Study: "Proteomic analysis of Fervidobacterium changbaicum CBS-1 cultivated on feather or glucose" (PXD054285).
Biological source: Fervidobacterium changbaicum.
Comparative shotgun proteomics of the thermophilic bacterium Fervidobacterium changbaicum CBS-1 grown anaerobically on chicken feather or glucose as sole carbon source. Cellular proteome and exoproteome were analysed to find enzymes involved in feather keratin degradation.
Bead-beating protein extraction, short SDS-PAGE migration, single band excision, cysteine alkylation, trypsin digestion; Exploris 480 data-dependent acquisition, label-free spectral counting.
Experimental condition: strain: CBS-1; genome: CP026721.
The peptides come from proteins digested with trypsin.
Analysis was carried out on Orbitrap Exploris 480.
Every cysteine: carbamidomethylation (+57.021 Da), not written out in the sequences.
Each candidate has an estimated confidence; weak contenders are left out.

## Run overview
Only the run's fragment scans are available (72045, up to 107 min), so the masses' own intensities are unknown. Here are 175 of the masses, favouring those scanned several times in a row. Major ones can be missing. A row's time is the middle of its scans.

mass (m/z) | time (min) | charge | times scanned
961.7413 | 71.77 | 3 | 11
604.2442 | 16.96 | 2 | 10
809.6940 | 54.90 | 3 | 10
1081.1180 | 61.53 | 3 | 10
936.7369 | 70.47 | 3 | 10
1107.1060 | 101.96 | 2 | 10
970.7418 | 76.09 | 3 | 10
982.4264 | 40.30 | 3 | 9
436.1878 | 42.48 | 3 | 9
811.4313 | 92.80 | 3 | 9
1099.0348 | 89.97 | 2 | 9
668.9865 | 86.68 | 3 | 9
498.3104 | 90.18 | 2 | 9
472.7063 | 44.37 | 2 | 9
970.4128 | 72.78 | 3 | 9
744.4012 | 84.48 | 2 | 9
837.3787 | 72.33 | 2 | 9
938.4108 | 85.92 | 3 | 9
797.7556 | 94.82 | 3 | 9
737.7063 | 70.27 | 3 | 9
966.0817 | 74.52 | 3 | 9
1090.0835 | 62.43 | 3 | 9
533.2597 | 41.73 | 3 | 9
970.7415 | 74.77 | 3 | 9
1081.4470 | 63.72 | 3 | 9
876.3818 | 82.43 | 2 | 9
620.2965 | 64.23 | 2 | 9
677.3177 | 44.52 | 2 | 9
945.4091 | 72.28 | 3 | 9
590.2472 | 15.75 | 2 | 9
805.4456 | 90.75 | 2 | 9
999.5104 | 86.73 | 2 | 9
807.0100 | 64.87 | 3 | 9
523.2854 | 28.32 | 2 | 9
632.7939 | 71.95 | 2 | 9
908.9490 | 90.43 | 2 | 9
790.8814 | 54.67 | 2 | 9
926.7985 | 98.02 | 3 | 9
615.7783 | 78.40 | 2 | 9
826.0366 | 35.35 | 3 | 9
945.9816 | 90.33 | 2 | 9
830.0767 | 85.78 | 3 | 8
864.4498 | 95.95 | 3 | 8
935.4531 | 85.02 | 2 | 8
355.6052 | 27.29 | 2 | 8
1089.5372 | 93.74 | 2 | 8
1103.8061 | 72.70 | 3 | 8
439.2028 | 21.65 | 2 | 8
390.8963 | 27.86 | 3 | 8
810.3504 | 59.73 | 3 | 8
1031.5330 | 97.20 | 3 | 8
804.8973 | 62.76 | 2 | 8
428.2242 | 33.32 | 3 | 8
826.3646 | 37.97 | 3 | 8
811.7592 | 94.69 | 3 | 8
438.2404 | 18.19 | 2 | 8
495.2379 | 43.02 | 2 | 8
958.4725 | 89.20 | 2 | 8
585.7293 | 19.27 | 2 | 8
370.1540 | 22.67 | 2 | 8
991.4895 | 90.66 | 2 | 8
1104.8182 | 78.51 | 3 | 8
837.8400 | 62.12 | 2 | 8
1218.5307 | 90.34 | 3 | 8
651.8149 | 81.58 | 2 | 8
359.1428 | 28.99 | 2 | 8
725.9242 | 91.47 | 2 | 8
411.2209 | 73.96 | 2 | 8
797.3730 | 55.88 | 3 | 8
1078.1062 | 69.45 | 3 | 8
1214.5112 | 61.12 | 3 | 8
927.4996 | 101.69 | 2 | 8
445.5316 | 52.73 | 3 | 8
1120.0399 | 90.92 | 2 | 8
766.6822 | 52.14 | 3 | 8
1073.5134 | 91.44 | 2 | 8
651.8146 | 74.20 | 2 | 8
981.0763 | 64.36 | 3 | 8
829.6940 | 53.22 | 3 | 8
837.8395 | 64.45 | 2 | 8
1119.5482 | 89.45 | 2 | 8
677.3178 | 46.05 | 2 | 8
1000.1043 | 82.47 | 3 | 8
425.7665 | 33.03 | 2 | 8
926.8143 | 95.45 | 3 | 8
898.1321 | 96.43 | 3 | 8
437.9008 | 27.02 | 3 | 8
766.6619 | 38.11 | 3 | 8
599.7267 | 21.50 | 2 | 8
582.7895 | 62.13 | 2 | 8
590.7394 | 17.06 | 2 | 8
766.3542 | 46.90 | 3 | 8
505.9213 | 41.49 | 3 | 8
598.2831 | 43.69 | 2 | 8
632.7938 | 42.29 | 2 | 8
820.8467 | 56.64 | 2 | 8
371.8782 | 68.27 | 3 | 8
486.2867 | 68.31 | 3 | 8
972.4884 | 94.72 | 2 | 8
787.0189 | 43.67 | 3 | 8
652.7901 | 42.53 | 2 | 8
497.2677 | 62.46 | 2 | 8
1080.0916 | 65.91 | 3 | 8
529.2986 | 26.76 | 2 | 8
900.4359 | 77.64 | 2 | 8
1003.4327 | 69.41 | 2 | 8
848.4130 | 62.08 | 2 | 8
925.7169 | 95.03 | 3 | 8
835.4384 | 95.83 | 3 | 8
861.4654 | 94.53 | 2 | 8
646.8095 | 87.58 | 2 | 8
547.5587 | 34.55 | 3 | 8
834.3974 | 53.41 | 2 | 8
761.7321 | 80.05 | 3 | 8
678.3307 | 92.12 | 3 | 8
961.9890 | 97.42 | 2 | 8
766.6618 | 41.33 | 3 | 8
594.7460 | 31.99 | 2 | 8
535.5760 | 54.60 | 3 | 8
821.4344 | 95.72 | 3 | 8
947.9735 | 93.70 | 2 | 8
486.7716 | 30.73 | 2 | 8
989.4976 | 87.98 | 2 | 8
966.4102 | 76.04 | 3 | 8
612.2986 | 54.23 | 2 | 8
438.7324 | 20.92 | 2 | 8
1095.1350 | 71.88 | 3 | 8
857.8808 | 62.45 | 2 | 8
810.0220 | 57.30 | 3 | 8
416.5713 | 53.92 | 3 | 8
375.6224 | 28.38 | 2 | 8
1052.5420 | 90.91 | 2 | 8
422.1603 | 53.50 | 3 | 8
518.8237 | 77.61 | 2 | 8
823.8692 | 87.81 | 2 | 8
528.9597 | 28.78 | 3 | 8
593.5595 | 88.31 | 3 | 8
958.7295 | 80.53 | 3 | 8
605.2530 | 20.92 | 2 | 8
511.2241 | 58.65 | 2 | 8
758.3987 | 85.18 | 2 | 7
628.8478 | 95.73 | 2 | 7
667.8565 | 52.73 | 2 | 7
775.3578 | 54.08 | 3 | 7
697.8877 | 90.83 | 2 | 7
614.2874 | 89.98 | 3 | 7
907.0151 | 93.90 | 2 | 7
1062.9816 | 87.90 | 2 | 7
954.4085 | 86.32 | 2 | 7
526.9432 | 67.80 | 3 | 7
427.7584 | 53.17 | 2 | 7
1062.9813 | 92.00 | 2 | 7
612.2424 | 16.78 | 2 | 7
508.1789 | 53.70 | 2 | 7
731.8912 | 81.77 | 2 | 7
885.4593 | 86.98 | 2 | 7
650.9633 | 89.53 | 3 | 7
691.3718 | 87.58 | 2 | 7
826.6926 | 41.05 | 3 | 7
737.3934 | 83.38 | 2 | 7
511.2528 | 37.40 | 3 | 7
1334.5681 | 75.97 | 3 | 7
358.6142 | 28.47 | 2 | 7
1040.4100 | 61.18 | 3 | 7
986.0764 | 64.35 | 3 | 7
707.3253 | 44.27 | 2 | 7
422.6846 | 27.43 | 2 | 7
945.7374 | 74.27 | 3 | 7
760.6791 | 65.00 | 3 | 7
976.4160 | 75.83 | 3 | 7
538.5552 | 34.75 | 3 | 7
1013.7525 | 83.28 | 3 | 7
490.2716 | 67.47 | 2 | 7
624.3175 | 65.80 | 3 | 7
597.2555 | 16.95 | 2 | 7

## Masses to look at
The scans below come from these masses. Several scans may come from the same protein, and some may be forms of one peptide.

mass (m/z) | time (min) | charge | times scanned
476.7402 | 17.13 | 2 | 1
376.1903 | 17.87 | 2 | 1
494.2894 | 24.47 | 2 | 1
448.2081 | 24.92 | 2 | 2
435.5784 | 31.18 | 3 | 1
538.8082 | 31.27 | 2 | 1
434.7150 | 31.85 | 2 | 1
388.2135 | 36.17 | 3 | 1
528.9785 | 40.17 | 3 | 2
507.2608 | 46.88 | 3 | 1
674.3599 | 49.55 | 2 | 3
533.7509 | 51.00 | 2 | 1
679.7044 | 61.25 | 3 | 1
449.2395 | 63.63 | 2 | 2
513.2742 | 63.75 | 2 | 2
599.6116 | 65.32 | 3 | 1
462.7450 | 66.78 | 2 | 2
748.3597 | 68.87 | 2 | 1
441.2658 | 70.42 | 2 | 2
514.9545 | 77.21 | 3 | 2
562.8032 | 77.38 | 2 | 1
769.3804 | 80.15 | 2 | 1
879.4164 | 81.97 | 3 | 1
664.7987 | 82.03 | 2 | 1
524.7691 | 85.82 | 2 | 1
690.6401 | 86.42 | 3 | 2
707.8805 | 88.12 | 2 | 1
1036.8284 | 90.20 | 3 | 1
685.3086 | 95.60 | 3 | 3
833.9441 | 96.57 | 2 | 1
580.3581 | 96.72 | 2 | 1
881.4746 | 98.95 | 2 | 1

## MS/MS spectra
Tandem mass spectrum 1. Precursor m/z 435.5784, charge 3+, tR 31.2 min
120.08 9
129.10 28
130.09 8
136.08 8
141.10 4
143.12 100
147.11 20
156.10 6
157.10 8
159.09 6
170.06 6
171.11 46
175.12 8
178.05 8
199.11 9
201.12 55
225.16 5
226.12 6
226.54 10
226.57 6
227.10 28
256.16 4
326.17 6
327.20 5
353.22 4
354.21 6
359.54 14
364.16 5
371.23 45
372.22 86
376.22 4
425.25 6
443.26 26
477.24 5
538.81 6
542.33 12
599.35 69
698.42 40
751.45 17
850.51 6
Peptide candidates:
1. DIPEVPEHIKK - 0.99
Labelled peaks: y1 (147.11), y6 (751.45), y6 2+ (376.22), y7 (850.51), y9 2+ (538.81), y9 3+ (359.54), b3 (326.17), y1-H2O (129.10), y1-NH3 (130.09), a2 (201.12)

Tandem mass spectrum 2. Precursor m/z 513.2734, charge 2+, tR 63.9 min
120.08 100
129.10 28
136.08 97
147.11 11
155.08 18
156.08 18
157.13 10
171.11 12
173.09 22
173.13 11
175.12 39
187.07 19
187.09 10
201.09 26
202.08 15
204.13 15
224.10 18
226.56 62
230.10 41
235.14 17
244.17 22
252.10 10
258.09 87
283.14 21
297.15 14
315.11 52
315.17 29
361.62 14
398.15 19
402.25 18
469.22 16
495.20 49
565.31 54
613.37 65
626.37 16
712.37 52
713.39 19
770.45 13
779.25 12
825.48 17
Peptide candidates:
1. EALFYINR - 0.98
Labelled peaks: y1 (175.12), y3 (402.25), y4 (565.31), y5 (712.37), y6 (825.48), b2 (201.09), a2 (173.09), Imm-F (120.08), Imm-Y (136.08)

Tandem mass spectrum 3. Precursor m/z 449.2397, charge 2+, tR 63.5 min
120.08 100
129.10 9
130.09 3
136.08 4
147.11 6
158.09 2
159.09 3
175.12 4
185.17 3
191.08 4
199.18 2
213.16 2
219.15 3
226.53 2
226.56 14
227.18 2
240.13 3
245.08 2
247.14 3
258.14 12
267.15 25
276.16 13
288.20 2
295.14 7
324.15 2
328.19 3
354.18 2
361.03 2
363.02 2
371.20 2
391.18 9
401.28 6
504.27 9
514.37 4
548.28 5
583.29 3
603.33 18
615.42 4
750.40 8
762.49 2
Peptide candidates:
1. FFVLDEK - 0.99
Labelled peaks: y1 (147.11), y2 (276.16), y3 (391.18), y4 (504.27), y5 (603.33), y6 (750.40), b2 (295.14), y1-H2O (129.10), y1-NH3 (130.09), y2-H2O (258.14), a2 (267.15), VL-CO internal (185.17), VL internal (213.16), FV-CO internal (219.15), DE internal (245.08), FV internal (247.14), VLD internal (328.19), Imm-F (120.08)

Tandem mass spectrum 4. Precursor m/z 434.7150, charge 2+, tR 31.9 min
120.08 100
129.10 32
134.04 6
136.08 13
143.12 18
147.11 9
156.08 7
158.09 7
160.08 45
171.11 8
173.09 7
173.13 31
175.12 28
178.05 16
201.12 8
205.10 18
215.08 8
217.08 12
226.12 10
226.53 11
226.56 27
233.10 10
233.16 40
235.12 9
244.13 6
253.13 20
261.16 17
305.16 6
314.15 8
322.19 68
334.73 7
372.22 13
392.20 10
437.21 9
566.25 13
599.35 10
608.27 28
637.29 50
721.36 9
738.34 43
Peptide candidates:
1. FLSEMNK - 0.75
2. anything else - 0.25
Labelled peaks: y1 (147.11), y3 (392.20), y6 (721.36), b2 (261.16), b5 (608.27), y1-H2O (129.10), y2-NH3 (244.13), a2 (233.16), Imm-F (120.08)

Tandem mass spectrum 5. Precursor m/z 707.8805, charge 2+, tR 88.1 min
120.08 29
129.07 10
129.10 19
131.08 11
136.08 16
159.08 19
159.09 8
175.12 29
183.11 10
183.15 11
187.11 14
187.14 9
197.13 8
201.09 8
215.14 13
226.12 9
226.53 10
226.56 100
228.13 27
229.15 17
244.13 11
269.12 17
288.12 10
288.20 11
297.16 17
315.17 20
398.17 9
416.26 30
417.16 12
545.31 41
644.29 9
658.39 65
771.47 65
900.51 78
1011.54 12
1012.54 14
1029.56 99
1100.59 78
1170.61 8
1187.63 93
Peptide candidates:
1. AGVSAEEILEQLR - 0.99
Labelled peaks: y1 (175.12), y2 (288.20), y3 (416.26), y4 (545.31), y5 (658.39), y6 (771.47), y7 (900.51), y8 (1029.56), y9 (1100.59), y10 (1187.63), b2 (129.07), b3 (228.13), b4 (315.17), b7 (644.29), y8-H2O (1011.54), y10-NH3 (1170.61), b4-H2O (297.16), SA-CO internal (131.08), SA internal (159.08), VS internal (187.11), AE internal (201.09), GVS-H2O internal (226.12), GVS internal (244.13), SAE internal (288.12), SAEE internal (417.16), y8-H2O M+1 (1012.54)

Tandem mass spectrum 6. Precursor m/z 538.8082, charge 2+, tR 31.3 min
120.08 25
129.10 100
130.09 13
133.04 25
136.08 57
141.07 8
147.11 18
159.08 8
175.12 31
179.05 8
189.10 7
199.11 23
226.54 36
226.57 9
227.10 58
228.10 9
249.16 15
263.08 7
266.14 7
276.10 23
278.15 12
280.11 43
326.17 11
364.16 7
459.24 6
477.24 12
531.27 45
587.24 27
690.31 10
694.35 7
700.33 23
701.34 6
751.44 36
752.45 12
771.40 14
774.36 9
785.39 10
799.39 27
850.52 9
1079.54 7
Against scan 1, this peptide measures about 228.11 Da lighter. Recurring here: that scan's y1, y6 and y7.
Peptide candidates:
1. PEVPEHIKK - 0.55
2. anything else - 0.45
Labelled peaks: y1 (147.11), y6 (751.44), y7 (850.52), b2 (227.10), b3 (326.17), y1-H2O (129.10), y1-NH3 (130.09), a2 (199.11), PEH internal (364.16), PEHI internal (477.24)

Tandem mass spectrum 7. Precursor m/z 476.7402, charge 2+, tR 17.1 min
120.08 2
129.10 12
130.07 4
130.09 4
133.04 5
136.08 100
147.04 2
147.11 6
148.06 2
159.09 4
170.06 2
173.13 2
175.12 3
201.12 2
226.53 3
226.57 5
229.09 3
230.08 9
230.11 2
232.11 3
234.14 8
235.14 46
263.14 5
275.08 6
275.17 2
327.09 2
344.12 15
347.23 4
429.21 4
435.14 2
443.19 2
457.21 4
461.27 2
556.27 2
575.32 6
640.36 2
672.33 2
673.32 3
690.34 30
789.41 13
Peptide candidates:
1. YVDNNISK - 0.99
Labelled peaks: y1 (147.11), y2 (234.14), y3 (347.23), y4 (461.27), y5 (575.32), y6 (690.34), y7 (789.41), b2 (263.14), y1-H2O (129.10), y1-NH3 (130.09), y6-H2O (672.33), y6-NH3 (673.32), a2 (235.14), IS-CO internal (173.13), IS internal (201.12), NN internal (229.09), DN internal (230.08), DNN internal (344.12), NNIS internal (429.21), VDNN internal (443.19), DNNI internal (457.21), Imm-Y (136.08)

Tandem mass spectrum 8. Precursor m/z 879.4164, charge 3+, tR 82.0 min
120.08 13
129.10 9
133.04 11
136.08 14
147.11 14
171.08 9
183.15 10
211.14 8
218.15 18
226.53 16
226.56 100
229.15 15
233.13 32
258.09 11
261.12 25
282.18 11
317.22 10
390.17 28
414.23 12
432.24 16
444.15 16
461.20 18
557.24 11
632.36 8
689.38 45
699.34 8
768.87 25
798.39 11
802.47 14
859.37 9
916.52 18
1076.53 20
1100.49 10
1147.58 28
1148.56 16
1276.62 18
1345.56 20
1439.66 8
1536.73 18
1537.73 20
Peptide candidates:
1. STNPCGEIGLAPYEACNLGSIDVAK - 0.99
Labelled peaks: y1 (147.11), y2 (218.15), y3 (317.22), y4 (432.24), y6 (632.36), y7 (689.38), y8 (802.47), y9 (916.52), y10 (1076.53), y11 (1147.58), y12 (1276.62), y13 (1439.66), y14 (1536.73), y14 2+ (768.87), b8 (859.37), b11 (1100.49), y1-H2O (129.10), y4-H2O (414.23), b2-H2O (171.08), PY-CO internal (233.13), PC internal (258.09), PY internal (261.12), LAP internal (282.18), PYE internal (390.17), PCGE internal (444.15), APYE internal (461.20), PCGEI internal (557.24), Imm-C(cam) (133.04), Imm-Y (136.08), y14 M+1 (1537.73)

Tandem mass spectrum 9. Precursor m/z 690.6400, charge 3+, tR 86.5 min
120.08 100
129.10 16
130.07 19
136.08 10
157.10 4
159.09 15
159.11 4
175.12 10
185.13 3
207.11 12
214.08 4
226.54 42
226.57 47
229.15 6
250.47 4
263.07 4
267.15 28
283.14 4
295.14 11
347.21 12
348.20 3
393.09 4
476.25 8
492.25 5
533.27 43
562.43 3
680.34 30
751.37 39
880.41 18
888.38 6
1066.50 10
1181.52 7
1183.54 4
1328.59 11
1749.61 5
Peptide candidates:
1. FFM[+15.9949]DGKFDWEAFGEATR - 0.99
Labelled peaks: y1 (175.12), y3 (347.21), y4 (476.25), y5 (533.27), y6 (680.34), y7 (751.37), y8 (880.41), y9 (1066.50), y10 (1181.52), y11 (1328.59), y15 2+ (888.38), b2 (295.14), a2 (267.15), M[+15.9949]D internal (263.07), Imm-F (120.08), Imm-W (159.09)

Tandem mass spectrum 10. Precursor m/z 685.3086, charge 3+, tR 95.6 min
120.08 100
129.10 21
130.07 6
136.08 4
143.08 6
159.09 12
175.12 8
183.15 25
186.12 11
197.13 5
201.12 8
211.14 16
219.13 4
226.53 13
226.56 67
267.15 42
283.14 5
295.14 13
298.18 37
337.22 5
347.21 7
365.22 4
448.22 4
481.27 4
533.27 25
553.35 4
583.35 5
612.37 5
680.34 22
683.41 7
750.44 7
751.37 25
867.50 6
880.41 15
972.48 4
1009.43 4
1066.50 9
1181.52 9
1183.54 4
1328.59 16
Compared with scan 9, this peptide measures about 15.99 Da lighter. The peaks in common include that scan's y3, y5, y6, y7, y8, y9, y10 and y11.
Peptide candidates:
1. FFMDGKFDWEAFGEATR - 0.99
Labelled peaks: y1 (175.12), y3 (347.21), y5 (533.27), y6 (680.34), y7 (751.37), y8 (880.41), y9 (1066.50), y10 (1181.52), y11 (1328.59), b2 (295.14), a2 (267.15), GK internal (186.12), DGKF internal (448.22), Imm-F (120.08), Imm-W (159.09)

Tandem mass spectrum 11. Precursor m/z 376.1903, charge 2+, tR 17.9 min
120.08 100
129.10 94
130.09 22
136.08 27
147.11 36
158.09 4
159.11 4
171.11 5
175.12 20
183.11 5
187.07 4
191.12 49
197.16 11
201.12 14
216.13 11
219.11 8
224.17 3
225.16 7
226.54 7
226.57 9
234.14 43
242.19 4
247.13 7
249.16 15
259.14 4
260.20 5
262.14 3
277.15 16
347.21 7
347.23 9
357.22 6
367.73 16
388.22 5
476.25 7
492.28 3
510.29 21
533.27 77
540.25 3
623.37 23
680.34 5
Against scan 10, the neutral mass is about 1302.54 Da lighter. The peaks in common include scan 10's y1, y3, y5 and y6.
Peptide candidates:
1. AFGEATR - 0.98
Labelled peaks: y1 (175.12), y3 (347.21), y4 (476.25), y5 (533.27), y6 (680.34), b2 (219.11), y1-NH3 (158.09), y2-NH3 (259.14), a2 (191.12), Imm-F (120.08)

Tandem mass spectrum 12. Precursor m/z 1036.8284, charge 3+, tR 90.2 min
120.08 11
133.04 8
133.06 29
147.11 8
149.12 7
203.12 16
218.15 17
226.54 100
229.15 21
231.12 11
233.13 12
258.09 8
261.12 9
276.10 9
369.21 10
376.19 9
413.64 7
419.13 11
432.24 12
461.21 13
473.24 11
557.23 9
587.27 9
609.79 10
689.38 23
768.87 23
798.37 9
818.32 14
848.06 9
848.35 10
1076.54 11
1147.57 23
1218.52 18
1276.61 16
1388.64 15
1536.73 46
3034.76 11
Against scan 8, this peptide measures about 472.24 Da heavier. The peaks in common include that scan's y2, y4, y7, y10, y11, y12, y14 and y14 2+.
Peptide candidates:
1. MVIESTNPCGEIGLAPYEACNLGSIDVAK - 0.90
Labelled peaks: y1 (147.11), y2 (218.15), y4 (432.24), y7 (689.38), y10 (1076.54), y11 (1147.57), y12 (1276.61), y14 (1536.73), y14 2+ (768.87), b2 (231.12), b4 (473.24), b11 (1218.52), a2 (203.12), PY-CO internal (233.13), PC internal (258.09), PY internal (261.12), APYE internal (461.21), PCGEI internal (557.23), Imm-C(cam) (133.04)

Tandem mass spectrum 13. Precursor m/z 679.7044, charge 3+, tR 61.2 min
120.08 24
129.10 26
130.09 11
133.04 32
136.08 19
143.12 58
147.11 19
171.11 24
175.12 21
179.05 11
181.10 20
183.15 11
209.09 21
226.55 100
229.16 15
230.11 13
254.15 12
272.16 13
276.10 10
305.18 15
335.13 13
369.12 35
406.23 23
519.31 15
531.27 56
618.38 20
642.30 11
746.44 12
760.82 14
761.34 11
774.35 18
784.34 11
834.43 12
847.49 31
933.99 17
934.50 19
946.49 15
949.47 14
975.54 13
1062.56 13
Peptide candidates:
1. GLTVYRDGSLQTQVLTSAK - 0.99
Labelled peaks: y1 (147.11), y3 (305.18), y4 (406.23), y5 (519.31), y6 (618.38), y7 (746.44), y8 (847.49), y9 (975.54), y17 2+ (933.99), b2 (171.11), b3 (272.16), b9 (949.47), b10 (1062.56), y1-H2O (129.10), y1-NH3 (130.09), b3-H2O (254.15), a2 (143.12), Imm-Y (136.08)

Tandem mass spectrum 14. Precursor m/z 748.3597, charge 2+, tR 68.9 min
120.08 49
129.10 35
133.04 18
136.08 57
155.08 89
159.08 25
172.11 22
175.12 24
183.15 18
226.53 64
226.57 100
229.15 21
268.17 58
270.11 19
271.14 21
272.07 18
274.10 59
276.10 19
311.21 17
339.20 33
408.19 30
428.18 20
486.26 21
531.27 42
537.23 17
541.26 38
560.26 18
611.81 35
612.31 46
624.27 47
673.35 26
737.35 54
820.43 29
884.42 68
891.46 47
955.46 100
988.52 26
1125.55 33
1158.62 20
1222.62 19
Peptide candidates:
1. TGDPGLAFLSEM[+15.9949]NK - 0.99
Labelled peaks: y3 (408.19), y4 (537.23), y5 (624.27), y6 (737.35), y7 (884.42), y8 (955.46), y10 (1125.55), y11 (1222.62), y11 2+ (611.81), b2 (159.08), b3 (274.10), b5 (428.18), b6 (541.26), b7 (612.31), y1-H2O (129.10), y6-CH4SO (673.35), y7-CH4SO (820.43), y8-CH4SO (891.46), y11-CH4SO (1158.62), PG internal (155.08), PGL internal (268.17), GDP internal (270.11), PGLA internal (339.20), Imm-F (120.08)

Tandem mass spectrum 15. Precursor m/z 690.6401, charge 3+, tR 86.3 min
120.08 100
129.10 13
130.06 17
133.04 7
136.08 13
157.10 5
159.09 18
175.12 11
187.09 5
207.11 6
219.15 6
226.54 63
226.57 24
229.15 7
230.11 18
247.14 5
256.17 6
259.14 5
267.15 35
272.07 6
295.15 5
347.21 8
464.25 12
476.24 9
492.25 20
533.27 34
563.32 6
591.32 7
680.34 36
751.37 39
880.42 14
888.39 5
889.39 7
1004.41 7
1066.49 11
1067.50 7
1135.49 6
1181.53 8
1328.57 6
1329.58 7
The same precursor as scan 9 and at about the same time. Shared peaks include that scan's y5, y6, y7, y8, y9, y10, y11 and y15 2+.
Peptide candidates:
1. FFM[+15.9949]DGKFDWEAFGEATR - 0.99
Labelled peaks: y1 (175.12), y3 (347.21), y4 (476.24), y5 (533.27), y6 (680.34), y7 (751.37), y8 (880.42), y9 (1066.49), y10 (1181.53), y11 (1328.57), y15 2+ (888.39), b2 (295.15), b7 (889.39), b8 (1004.41), y2-NH3 (259.14), y4-NH3 2+ (230.11), a2 (267.15), Imm-F (120.08), Imm-W (159.09), y11 M+1 (1329.58)

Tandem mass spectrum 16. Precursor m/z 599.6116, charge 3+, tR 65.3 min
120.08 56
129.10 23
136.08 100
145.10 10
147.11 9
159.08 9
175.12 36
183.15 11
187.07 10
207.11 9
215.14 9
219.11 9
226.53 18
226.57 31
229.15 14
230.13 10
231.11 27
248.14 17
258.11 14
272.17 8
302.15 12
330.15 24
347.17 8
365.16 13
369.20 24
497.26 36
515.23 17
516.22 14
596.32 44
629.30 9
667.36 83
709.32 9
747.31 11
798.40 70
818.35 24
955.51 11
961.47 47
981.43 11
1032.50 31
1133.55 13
Peptide candidates:
1. QFAADMTAYMAVQGHR - 0.99
Labelled peaks: y1 (175.12), y3 (369.20), y4 (497.26), y5 (596.32), y6 (667.36), y7 (798.40), y8 (961.47), y9 (1032.50), y10 (1133.55), b3 (347.17), b3-NH3 (330.15), b5-H2O (515.23), b7-H2O (747.31), b8-H2O (818.35), a2 (248.14), AD-CO internal (159.08), AD internal (187.07), FA internal (219.11), AAD internal (258.11), Imm-F (120.08), Imm-Y (136.08)

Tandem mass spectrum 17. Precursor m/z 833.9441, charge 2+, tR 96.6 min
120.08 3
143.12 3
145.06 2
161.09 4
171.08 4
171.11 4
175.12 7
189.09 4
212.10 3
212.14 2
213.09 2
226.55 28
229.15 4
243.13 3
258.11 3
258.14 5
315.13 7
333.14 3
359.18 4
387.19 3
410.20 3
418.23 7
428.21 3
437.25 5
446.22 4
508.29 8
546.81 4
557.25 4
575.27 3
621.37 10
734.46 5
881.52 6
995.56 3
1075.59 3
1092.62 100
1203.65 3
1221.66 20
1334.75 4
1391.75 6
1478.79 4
Peptide candidates:
1. TSSGLEPNFLLAYVR - 0.99
Labelled peaks: y1 (175.12), y3 (437.25), y4 (508.29), y5 (621.37), y6 (734.46), y7 (881.52), y8 (995.56), y9 (1092.62), y9 2+ (546.81), y10 (1221.66), y11 (1334.75), y12 (1391.75), y13 (1478.79), b2 (189.09), b4 (333.14), b5 (446.22), b6 (575.27), y9-NH3 (1075.59), y10-H2O (1203.65), b2-H2O (171.08), b3-H2O (258.11), b4-H2O (315.13), b5-H2O (428.21), b6-H2O (557.25), a2 (161.09), a5 (418.23), GL-CO internal (143.12), SG internal (145.06), GL internal (171.11), PN internal (212.10), LE internal (243.13), SGL internal (258.14), SGLE internal (387.19), Imm-F (120.08)

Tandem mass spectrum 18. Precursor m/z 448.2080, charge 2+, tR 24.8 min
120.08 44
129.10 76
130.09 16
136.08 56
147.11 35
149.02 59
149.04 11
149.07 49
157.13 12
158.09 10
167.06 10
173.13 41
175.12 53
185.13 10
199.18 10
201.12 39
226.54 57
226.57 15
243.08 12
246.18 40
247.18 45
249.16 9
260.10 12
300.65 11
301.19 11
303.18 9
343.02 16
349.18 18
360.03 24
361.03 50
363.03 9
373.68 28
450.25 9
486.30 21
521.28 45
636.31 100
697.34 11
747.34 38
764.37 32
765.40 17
Peptide candidates:
1. MQDAFQR - 0.99
Labelled peaks: y1 (175.12), y2 (303.18), y3 (450.25), y4 (521.28), y5 (636.31), y6 (764.37), b2 (260.10), y1-NH3 (158.09), y6-NH3 (747.34), y6-H2O 2+ (373.68), b2-NH3 (243.08), Imm-F (120.08)

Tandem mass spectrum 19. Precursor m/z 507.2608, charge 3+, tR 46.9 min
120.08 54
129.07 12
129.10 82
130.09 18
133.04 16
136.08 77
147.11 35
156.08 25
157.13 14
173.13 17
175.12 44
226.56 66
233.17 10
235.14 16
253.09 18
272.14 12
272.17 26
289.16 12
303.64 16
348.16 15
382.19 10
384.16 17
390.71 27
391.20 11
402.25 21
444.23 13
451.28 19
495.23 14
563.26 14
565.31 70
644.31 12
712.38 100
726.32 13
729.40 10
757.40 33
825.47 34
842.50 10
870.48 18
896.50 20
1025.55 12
Relative to scan 2, the neutral mass is about 494.23 Da heavier. Recurring here: scan 2's y1, y3, y4, y5 and y6.
Peptide candidates:
1. HDGGKEALFYINR - 0.99
Labelled peaks: y1 (175.12), y2 (289.16), y3 (402.25), y4 (565.31), y5 (712.38), y6 (825.47), y7 (896.50), y8 (1025.55), b2 (253.09), b5 (495.23), b7 2+ (348.16), y2-NH3 (272.14), b6-H2O 2+ (303.64), YIN internal (391.20), Imm-F (120.08), Imm-Y (136.08)

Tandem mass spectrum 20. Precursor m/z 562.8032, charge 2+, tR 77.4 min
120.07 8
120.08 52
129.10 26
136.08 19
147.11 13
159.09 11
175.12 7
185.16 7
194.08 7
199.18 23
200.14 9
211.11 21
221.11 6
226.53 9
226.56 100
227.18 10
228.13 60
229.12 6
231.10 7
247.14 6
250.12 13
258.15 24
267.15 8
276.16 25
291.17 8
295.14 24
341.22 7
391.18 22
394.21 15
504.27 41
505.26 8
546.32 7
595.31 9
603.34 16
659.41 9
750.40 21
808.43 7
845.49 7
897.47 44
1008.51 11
Against scan 3, this peptide measures about 227.13 Da heavier. Recurring here: that scan's y1, y2, y3, y4, y5 and y6.
Peptide candidates:
1. VQFFVLDEK - 0.99
Labelled peaks: y1 (147.11), y2 (276.16), y3 (391.18), y4 (504.27), y5 (603.34), y6 (750.40), y7 (897.47), b2 (228.13), y1-H2O (129.10), y2-H2O (258.15), y8-NH3 (1008.51), b2-NH3 (211.11), a2 (200.14), LD internal (229.12), FV internal (247.14), FF-CO internal (267.15), FF internal (295.14), FFV internal (394.21), Imm-F (120.08)

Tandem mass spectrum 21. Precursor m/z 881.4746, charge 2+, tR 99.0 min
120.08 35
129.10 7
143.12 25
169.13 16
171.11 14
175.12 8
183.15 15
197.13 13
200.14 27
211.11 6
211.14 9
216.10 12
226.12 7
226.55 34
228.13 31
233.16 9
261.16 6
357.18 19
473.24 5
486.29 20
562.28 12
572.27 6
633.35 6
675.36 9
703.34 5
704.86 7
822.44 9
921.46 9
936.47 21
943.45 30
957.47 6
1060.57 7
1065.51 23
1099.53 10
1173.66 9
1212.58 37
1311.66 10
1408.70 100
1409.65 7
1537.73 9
Peptide candidates:
1. FLDNVIDVNVFPLEK - 0.90
Labelled peaks: y4 (486.29), y5 (633.35), y9 (1060.57), y10 (1173.66), b2 (261.16), y1-H2O (129.10), b5-NH3 (572.27), a2 (233.16), Imm-F (120.08)

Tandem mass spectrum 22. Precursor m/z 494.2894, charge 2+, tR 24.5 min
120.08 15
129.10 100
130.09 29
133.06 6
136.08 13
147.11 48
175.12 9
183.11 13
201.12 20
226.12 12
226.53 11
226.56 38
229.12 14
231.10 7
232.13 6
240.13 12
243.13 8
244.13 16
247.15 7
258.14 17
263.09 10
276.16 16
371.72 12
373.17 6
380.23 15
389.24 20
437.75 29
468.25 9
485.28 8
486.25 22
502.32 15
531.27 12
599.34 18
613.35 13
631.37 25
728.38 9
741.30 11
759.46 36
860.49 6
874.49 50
Peptide candidates:
1. LDKEILEK - 0.99
Labelled peaks: y1 (147.11), y2 (276.16), y3 (389.24), y4 (502.32), y5 (631.37), y6 (759.46), y6 2+ (380.23), y7 (874.49), y7 2+ (437.75), b2 (229.12), b4 (486.25), b5 (599.34), y1-H2O (129.10), y1-NH3 (130.09), y2-H2O (258.14), y5-H2O (613.35), y6-NH3 2+ (371.72), b4-H2O (468.25), a2 (201.12), p-H2O 2+ (485.28), EI internal (243.13), DK internal (244.13), DKE internal (373.17)

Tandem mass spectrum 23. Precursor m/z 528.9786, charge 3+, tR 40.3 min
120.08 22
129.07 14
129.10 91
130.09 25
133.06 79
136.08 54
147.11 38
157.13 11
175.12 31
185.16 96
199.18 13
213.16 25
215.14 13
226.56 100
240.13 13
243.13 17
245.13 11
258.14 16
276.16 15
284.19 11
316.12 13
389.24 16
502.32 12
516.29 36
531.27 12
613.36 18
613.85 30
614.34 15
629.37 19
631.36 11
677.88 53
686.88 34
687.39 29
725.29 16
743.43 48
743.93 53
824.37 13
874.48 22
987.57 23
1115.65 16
Relative to scan 22, the neutral mass is about 597.35 Da heavier. Recurring here: that scan's y1, y2, y3, y4, y5 and y7.
Peptide candidates:
1. VLEQKLDKEILEK - 0.99
Labelled peaks: y1 (147.11), y2 (276.16), y3 (389.24), y4 (502.32), y5 (631.36), y7 (874.48), y8 (987.57), y9 (1115.65), y11 2+ (686.88), y12 2+ (743.43), b2 (213.16), y1-H2O (129.10), y1-NH3 (130.09), y2-H2O (258.14), y5-H2O (613.36), y5-NH3 (614.34), y10-NH3 2+ (613.85), y11-H2O 2+ (677.88), a2 (185.16), LE-CO internal (215.14), LE internal (243.13)

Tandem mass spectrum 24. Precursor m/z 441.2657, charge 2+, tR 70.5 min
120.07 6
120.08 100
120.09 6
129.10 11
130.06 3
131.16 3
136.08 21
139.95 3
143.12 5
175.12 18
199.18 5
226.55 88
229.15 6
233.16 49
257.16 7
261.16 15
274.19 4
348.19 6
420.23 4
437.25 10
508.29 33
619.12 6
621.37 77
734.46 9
Relative to scan 17, this peptide measures about 785.36 Da lighter. The peaks in common include that scan's y1, y3, y4, y5 and y6.
Peptide candidates:
1. FLLAYVR - 0.99
Labelled peaks: y1 (175.12), y2 (274.19), y3 (437.25), y4 (508.29), y5 (621.37), y6 (734.46), b2 (261.16), y2-NH3 (257.16), y3-NH3 (420.23), a2 (233.16), LAY internal (348.19), Imm-F (120.08), Imm-Y (136.08)

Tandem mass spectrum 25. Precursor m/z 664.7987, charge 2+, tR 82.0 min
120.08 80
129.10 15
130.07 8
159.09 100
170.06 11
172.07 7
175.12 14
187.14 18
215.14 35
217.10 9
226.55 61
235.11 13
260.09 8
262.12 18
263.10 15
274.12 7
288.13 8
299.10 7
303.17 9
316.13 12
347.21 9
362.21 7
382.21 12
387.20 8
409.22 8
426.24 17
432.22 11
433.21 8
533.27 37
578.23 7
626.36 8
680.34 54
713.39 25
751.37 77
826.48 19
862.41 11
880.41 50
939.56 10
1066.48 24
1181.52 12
Relative to scan 11, this peptide measures about 577.22 Da heavier. Recurring here: scan 11's y1, y3, y5 and y6.
Peptide candidates:
1. FDWEAFGEATR - 0.99
Labelled peaks: y1 (175.12), y3 (347.21), y5 (533.27), y6 (680.34), y7 (751.37), y8 (880.41), y9 (1066.48), y10 (1181.52), b2 (263.10), b4 (578.23), y8-H2O (862.41), a2 (235.11), WE-CO internal (288.13), WE internal (316.13), Imm-F (120.08), Imm-W (159.09)

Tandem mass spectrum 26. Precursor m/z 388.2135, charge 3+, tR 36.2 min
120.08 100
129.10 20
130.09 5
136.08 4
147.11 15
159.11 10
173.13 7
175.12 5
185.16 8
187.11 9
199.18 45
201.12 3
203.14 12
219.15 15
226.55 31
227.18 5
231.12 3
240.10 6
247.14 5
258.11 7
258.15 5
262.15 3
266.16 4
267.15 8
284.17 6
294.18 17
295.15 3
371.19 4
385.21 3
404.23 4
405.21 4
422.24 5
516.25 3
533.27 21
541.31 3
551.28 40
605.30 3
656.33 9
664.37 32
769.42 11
Relative to scan 3, this peptide measures about 265.15 Da heavier. Shared peaks include scan 3's b2 and y1. Moved by the same mass: scan 3's y2 to 541.31 (y4 here), y3 to 656.33 (y5 here), y4 to 769.42 (y6 here).
Peptide candidates:
1. FFVLDEKHK - 0.95
Labelled peaks: y1 (147.11), y2 (284.17), y4 (541.31), y5 (656.33), y6 (769.42), y6 2+ (385.21), b2 (295.15), y1-H2O (129.10), y1-NH3 (130.09), y2-H2O (266.16), y4-H2O 2+ (262.15), a2 (267.15), Imm-F (120.08)

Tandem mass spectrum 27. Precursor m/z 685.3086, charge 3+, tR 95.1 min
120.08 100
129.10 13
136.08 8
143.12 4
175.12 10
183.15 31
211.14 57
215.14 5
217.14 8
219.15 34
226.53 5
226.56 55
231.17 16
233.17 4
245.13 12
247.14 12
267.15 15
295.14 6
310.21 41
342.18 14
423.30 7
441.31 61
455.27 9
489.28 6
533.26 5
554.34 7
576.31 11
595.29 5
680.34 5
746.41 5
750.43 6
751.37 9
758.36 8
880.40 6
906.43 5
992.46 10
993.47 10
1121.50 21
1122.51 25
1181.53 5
Same precursor as scan 10. Shared peaks include that scan's b2, y1, y5, y6, y7, y8 and y10.
Peptide candidates:
1. FFMDGKFDWEAFGEATR - 0.90
Labelled peaks: y1 (175.12), y5 (533.26), y6 (680.34), y7 (751.37), y8 (880.40), y10 (1181.53), b2 (295.14), a2 (267.15), Imm-F (120.08)

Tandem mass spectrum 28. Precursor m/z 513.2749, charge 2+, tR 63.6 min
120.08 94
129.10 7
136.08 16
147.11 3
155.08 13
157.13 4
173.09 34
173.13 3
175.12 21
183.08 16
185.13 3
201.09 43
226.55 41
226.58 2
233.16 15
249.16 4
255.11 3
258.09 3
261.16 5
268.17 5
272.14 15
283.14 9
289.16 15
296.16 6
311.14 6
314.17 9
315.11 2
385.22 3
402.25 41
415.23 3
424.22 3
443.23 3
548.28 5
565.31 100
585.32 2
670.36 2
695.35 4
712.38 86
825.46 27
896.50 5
The same precursor as scan 2 and at about the same time. Shared peaks include that scan's b2, y1, y3, y4, y5 and y6.
Peptide candidates:
1. EALFYINR - 0.99
Labelled peaks: y1 (175.12), y2 (289.16), y3 (402.25), y4 (565.31), y5 (712.38), y6 (825.46), y7 (896.50), b2 (201.09), b3 (314.17), y2-NH3 (272.14), y3-NH3 (385.22), y4-NH3 (548.28), y5-NH3 (695.35), b2-H2O (183.08), b3-H2O (296.16), b4-H2O (443.23), a2 (173.09), AL-CO internal (157.13), AL internal (185.13), LF-CO internal (233.16), LF internal (261.16), FY-CO internal (283.14), FY internal (311.14), LFY internal (424.22), Imm-F (120.08), Imm-Y (136.08)

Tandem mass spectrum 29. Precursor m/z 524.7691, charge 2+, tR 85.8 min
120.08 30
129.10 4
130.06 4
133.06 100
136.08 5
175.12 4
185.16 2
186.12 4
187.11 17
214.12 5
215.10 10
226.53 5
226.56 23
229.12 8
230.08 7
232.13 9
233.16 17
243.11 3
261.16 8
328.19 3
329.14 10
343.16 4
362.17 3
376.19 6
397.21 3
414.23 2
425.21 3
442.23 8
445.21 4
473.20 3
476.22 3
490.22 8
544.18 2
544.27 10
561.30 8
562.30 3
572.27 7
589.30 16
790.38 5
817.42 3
Peptide candidates:
1. FLDNVIDVN - 0.99
Labelled peaks: y1 (133.06), y2 (232.13), b2 (261.16), b3 (376.19), b4 (490.22), b5 (589.30), b7 (817.42), y2-H2O (214.12), y2-NH3 (215.10), y3-H2O (329.14), y4-H2O (442.23), b4-NH3 (473.20), b5-NH3 (572.27), a2 (233.16), a5 (561.30), LD internal (229.12), DN internal (230.08), VID internal (328.19), LDN internal (343.16), Imm-F (120.08)

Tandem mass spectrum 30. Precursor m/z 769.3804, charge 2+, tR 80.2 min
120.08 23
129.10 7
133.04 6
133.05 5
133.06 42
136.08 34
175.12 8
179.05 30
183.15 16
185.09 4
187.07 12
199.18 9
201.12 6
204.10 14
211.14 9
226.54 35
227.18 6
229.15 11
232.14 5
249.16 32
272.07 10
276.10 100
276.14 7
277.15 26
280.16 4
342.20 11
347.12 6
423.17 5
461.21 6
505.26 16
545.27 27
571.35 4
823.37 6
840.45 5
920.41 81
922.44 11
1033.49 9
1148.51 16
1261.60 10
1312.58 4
Peptide candidates:
1. YLLDIPYDSPEGR - 0.99
Labelled peaks: y1 (175.12), y2 (232.14), y5 (545.27), y8 (920.41), y9 (1033.49), y10 (1148.51), y11 (1261.60), b2 (277.15), b4 (505.26), a2 (249.16), LLD internal (342.20), Imm-Y (136.08)

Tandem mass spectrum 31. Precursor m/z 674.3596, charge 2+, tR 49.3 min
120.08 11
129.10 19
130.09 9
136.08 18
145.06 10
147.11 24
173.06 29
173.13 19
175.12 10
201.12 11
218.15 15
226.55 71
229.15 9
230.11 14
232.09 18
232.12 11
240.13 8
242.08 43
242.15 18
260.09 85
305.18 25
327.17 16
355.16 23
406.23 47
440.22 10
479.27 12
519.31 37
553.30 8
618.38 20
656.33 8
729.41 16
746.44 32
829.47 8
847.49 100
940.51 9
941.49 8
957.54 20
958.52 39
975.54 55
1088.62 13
Against scan 13, the neutral mass is about 689.39 Da lighter. The peaks in common include that scan's y1, y3, y4, y5, y6, y7, y8 and y9. Shifted by that mass: scan 13's b9 to 260.09 (b3 here).
Peptide candidates:
1. DGSLQTQVLTSAK - 0.99
Labelled peaks: y1 (147.11), y2 (218.15), y3 (305.18), y4 (406.23), y5 (519.31), y6 (618.38), y7 (746.44), y8 (847.49), y9 (975.54), b2 (173.06), b3 (260.09), y1-H2O (129.10), y1-NH3 (130.09), y2-NH3 (201.12), y7-NH3 (729.41), y9-H2O (957.54), y9-NH3 (958.52), y9-H2O 2+ (479.27), b3-H2O (242.08), b4-H2O (355.16), a2 (145.06), a3 (232.09), QT internal (230.11), LQ internal (242.15)

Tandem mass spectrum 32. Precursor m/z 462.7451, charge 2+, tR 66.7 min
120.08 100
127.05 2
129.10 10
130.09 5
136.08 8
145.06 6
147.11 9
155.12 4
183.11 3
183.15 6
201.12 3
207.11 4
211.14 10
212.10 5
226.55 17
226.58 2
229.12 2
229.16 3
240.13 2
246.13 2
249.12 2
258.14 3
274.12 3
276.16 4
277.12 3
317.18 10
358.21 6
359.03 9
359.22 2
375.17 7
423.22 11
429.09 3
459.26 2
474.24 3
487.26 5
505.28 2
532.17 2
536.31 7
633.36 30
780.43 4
Peptide candidates:
1. GSFPLFEK - 0.98
Labelled peaks: y1 (147.11), y2 (276.16), y3 (423.22), y4 (536.31), y5 (633.36), y5 2+ (317.18), y6 (780.43), b2 (145.06), y1-H2O (129.10), y1-NH3 (130.09), y2-H2O (258.14), b2-H2O (127.05), b3-H2O (274.12), PL-CO internal (183.15), PL internal (211.14), FE-CO internal (249.12), FE internal (277.12), FPL internal (358.21), PLFE internal (487.26), Imm-F (120.08)

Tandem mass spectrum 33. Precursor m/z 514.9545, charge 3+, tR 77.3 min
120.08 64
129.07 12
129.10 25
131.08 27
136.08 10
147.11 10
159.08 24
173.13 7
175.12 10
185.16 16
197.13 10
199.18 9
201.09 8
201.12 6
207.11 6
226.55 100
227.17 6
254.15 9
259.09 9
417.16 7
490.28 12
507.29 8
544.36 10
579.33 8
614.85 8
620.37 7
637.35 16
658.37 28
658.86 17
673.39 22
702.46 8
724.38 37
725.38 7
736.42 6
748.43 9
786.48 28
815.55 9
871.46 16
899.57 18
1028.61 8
Relative to scan 5, this peptide measures about 128.10 Da heavier. Recurring here: scan 5's b2. Moved by the same mass: scan 5's y3 to 544.36 (y4 here), y4 to 673.39 (y5 here), y5 to 786.48 (y6 here), y6 to 899.57 (y7 here), y7 to 1028.61 (y8 here).
Peptide candidates:
1. AGVSAEEILEQLRK - 0.99
Labelled peaks: y1 (147.11), y4 (544.36), y5 (673.39), y6 (786.48), y7 (899.57), y8 (1028.61), y9 2+ (579.33), y10 2+ (614.85), y11 2+ (658.37), y13 2+ (736.42), b2 (129.07), y1-H2O (129.10), SAEE internal (417.16)

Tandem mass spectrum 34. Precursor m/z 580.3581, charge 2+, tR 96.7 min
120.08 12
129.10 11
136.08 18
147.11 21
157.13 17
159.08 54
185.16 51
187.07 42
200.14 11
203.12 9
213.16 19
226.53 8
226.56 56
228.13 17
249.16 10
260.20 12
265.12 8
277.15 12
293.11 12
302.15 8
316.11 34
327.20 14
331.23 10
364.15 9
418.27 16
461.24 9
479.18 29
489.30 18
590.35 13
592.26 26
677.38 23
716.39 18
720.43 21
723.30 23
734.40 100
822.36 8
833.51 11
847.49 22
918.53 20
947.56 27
Peptide candidates:
1. VLNIFLEALK - 0.99
Labelled peaks: y1 (147.11), y2 (260.20), y3 (331.23), y6 (720.43), y7 (833.51), y8 (947.56), b2 (213.16), b3 (327.20), y1-H2O (129.10), a2 (185.16), FLEA internal (461.24), Imm-F (120.08)

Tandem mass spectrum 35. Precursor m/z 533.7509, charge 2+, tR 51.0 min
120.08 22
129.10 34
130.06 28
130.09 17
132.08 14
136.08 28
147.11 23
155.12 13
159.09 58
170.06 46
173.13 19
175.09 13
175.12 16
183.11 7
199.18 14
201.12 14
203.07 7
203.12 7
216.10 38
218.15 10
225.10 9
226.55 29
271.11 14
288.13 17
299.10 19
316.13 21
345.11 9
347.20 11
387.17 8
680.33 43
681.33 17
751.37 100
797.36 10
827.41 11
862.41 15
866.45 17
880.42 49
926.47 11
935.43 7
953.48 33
Against scan 25, the neutral mass is about 262.10 Da lighter. Recurring here: that scan's y1, y3, y6, y7 and y8. Moved by the same mass: scan 25's b4 to 316.13 (b2 here).
Peptide candidates:
1. WEAFGEATR - 0.99
Labelled peaks: y1 (175.12), y3 (347.20), y6 (680.33), y7 (751.37), y8 (880.42), b2 (316.13), b3 (387.17), y8-H2O (862.41), a2 (288.13), Imm-F (120.08), Imm-W (159.09)

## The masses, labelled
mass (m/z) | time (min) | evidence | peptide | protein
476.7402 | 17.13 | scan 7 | YVDNNISK | Vitamin B12-dependent ribonucleotide reductase (A0ABX5QQ49)
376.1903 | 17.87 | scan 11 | AFGEATR | Vitamin B12-dependent ribonucleotide reductase (A0ABX5QQ49)
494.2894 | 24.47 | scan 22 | LDKEILEK | Vitamin B12-dependent ribonucleotide reductase (A0ABX5QQ49)
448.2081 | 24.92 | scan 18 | MQDAFQR | Vitamin B12-dependent ribonucleotide reductase (A0ABX5QQ49)
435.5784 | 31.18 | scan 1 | DIPEVPEHIKK | Vitamin B12-dependent ribonucleotide reductase (A0ABX5QQ49)
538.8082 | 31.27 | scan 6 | PEVPEHIKK (uncertain) | Vitamin B12-dependent ribonucleotide reductase (A0ABX5QQ49), if the peptide is right
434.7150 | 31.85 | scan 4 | FLSEMNK (uncertain) | Vitamin B12-dependent ribonucleotide reductase (A0ABX5QQ49), if the peptide is right
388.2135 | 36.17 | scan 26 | FFVLDEKHK | Vitamin B12-dependent ribonucleotide reductase (A0ABX5QQ49)
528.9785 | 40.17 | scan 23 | VLEQKLDKEILEK | Vitamin B12-dependent ribonucleotide reductase (A0ABX5QQ49)
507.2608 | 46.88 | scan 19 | HDGGKEALFYINR | Vitamin B12-dependent ribonucleotide reductase (A0ABX5QQ49)
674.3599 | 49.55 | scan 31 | DGSLQTQVLTSAK | Vitamin B12-dependent ribonucleotide reductase (A0ABX5QQ49)
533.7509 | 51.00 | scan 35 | WEAFGEATR | Vitamin B12-dependent ribonucleotide reductase (A0ABX5QQ49)
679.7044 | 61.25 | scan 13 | GLTVYRDGSLQTQVLTSAK | Vitamin B12-dependent ribonucleotide reductase (A0ABX5QQ49)
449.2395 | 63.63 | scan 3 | FFVLDEK | Vitamin B12-dependent ribonucleotide reductase (A0ABX5QQ49)
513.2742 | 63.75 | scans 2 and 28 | EALFYINR | Vitamin B12-dependent ribonucleotide reductase (A0ABX5QQ49)
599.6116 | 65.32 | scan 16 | QFAADMTAYMAVQGHR | Vitamin B12-dependent ribonucleotide reductase (A0ABX5QQ49)
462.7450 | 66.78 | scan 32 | GSFPLFEK | Vitamin B12-dependent ribonucleotide reductase (A0ABX5QQ49)
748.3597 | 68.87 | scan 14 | TGDPGLAFLSEM[+15.9949]NK | Vitamin B12-dependent ribonucleotide reductase (A0ABX5QQ49)
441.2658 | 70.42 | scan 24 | FLLAYVR | Vitamin B12-dependent ribonucleotide reductase (A0ABX5QQ49)
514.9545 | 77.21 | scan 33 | AGVSAEEILEQLRK | Vitamin B12-dependent ribonucleotide reductase (A0ABX5QQ49)
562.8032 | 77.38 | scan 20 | VQFFVLDEK | Vitamin B12-dependent ribonucleotide reductase (A0ABX5QQ49)
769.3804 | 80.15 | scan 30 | YLLDIPYDSPEGR | Vitamin B12-dependent ribonucleotide reductase (A0ABX5QQ49)
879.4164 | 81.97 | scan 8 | STNPCGEIGLAPYEACNLGSIDVAK | Vitamin B12-dependent ribonucleotide reductase (A0ABX5QQ49)
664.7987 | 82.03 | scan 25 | FDWEAFGEATR | Vitamin B12-dependent ribonucleotide reductase (A0ABX5QQ49)
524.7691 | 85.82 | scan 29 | FLDNVIDVN | Vitamin B12-dependent ribonucleotide reductase (A0ABX5QQ49)
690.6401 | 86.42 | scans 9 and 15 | FFM[+15.9949]DGKFDWEAFGEATR | Vitamin B12-dependent ribonucleotide reductase (A0ABX5QQ49)
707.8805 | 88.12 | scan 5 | AGVSAEEILEQLR | Vitamin B12-dependent ribonucleotide reductase (A0ABX5QQ49)
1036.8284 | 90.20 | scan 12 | MVIESTNPCGEIGLAPYEACNLGSIDVAK | Vitamin B12-dependent ribonucleotide reductase (A0ABX5QQ49)
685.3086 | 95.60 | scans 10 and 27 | FFMDGKFDWEAFGEATR | Vitamin B12-dependent ribonucleotide reductase (A0ABX5QQ49)
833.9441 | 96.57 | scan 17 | TSSGLEPNFLLAYVR | Vitamin B12-dependent ribonucleotide reductase (A0ABX5QQ49)
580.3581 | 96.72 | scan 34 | VLNIFLEALK | Vitamin B12-dependent ribonucleotide reductase (A0ABX5QQ49)
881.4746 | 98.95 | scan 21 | FLDNVIDVNVFPLEK | Vitamin B12-dependent ribonucleotide reductase (A0ABX5QQ49)

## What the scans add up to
- Scans 1, 2, 3, 5, 7, 8, 9, 10, 11, 12, 13, 14, 15, 16, 17, 18, 19, 20, 21, 22, 23, 24, 25, 26, 27, 28, 29, 30, 31, 32, 33, 34 and 35: 29 peptides of Vitamin B12-dependent ribonucleotide reductase (CBS1_01785, A0ABX5QQ49). These scans cover residues 302-315, 323-368, 373-387, 410-438, 448-455, 509-523, 528-553, 566-576, 592-606, 619-628, 633-651, 661-671 and 732-745 of its 844 residues. Scans 4 and 6 may belong here too.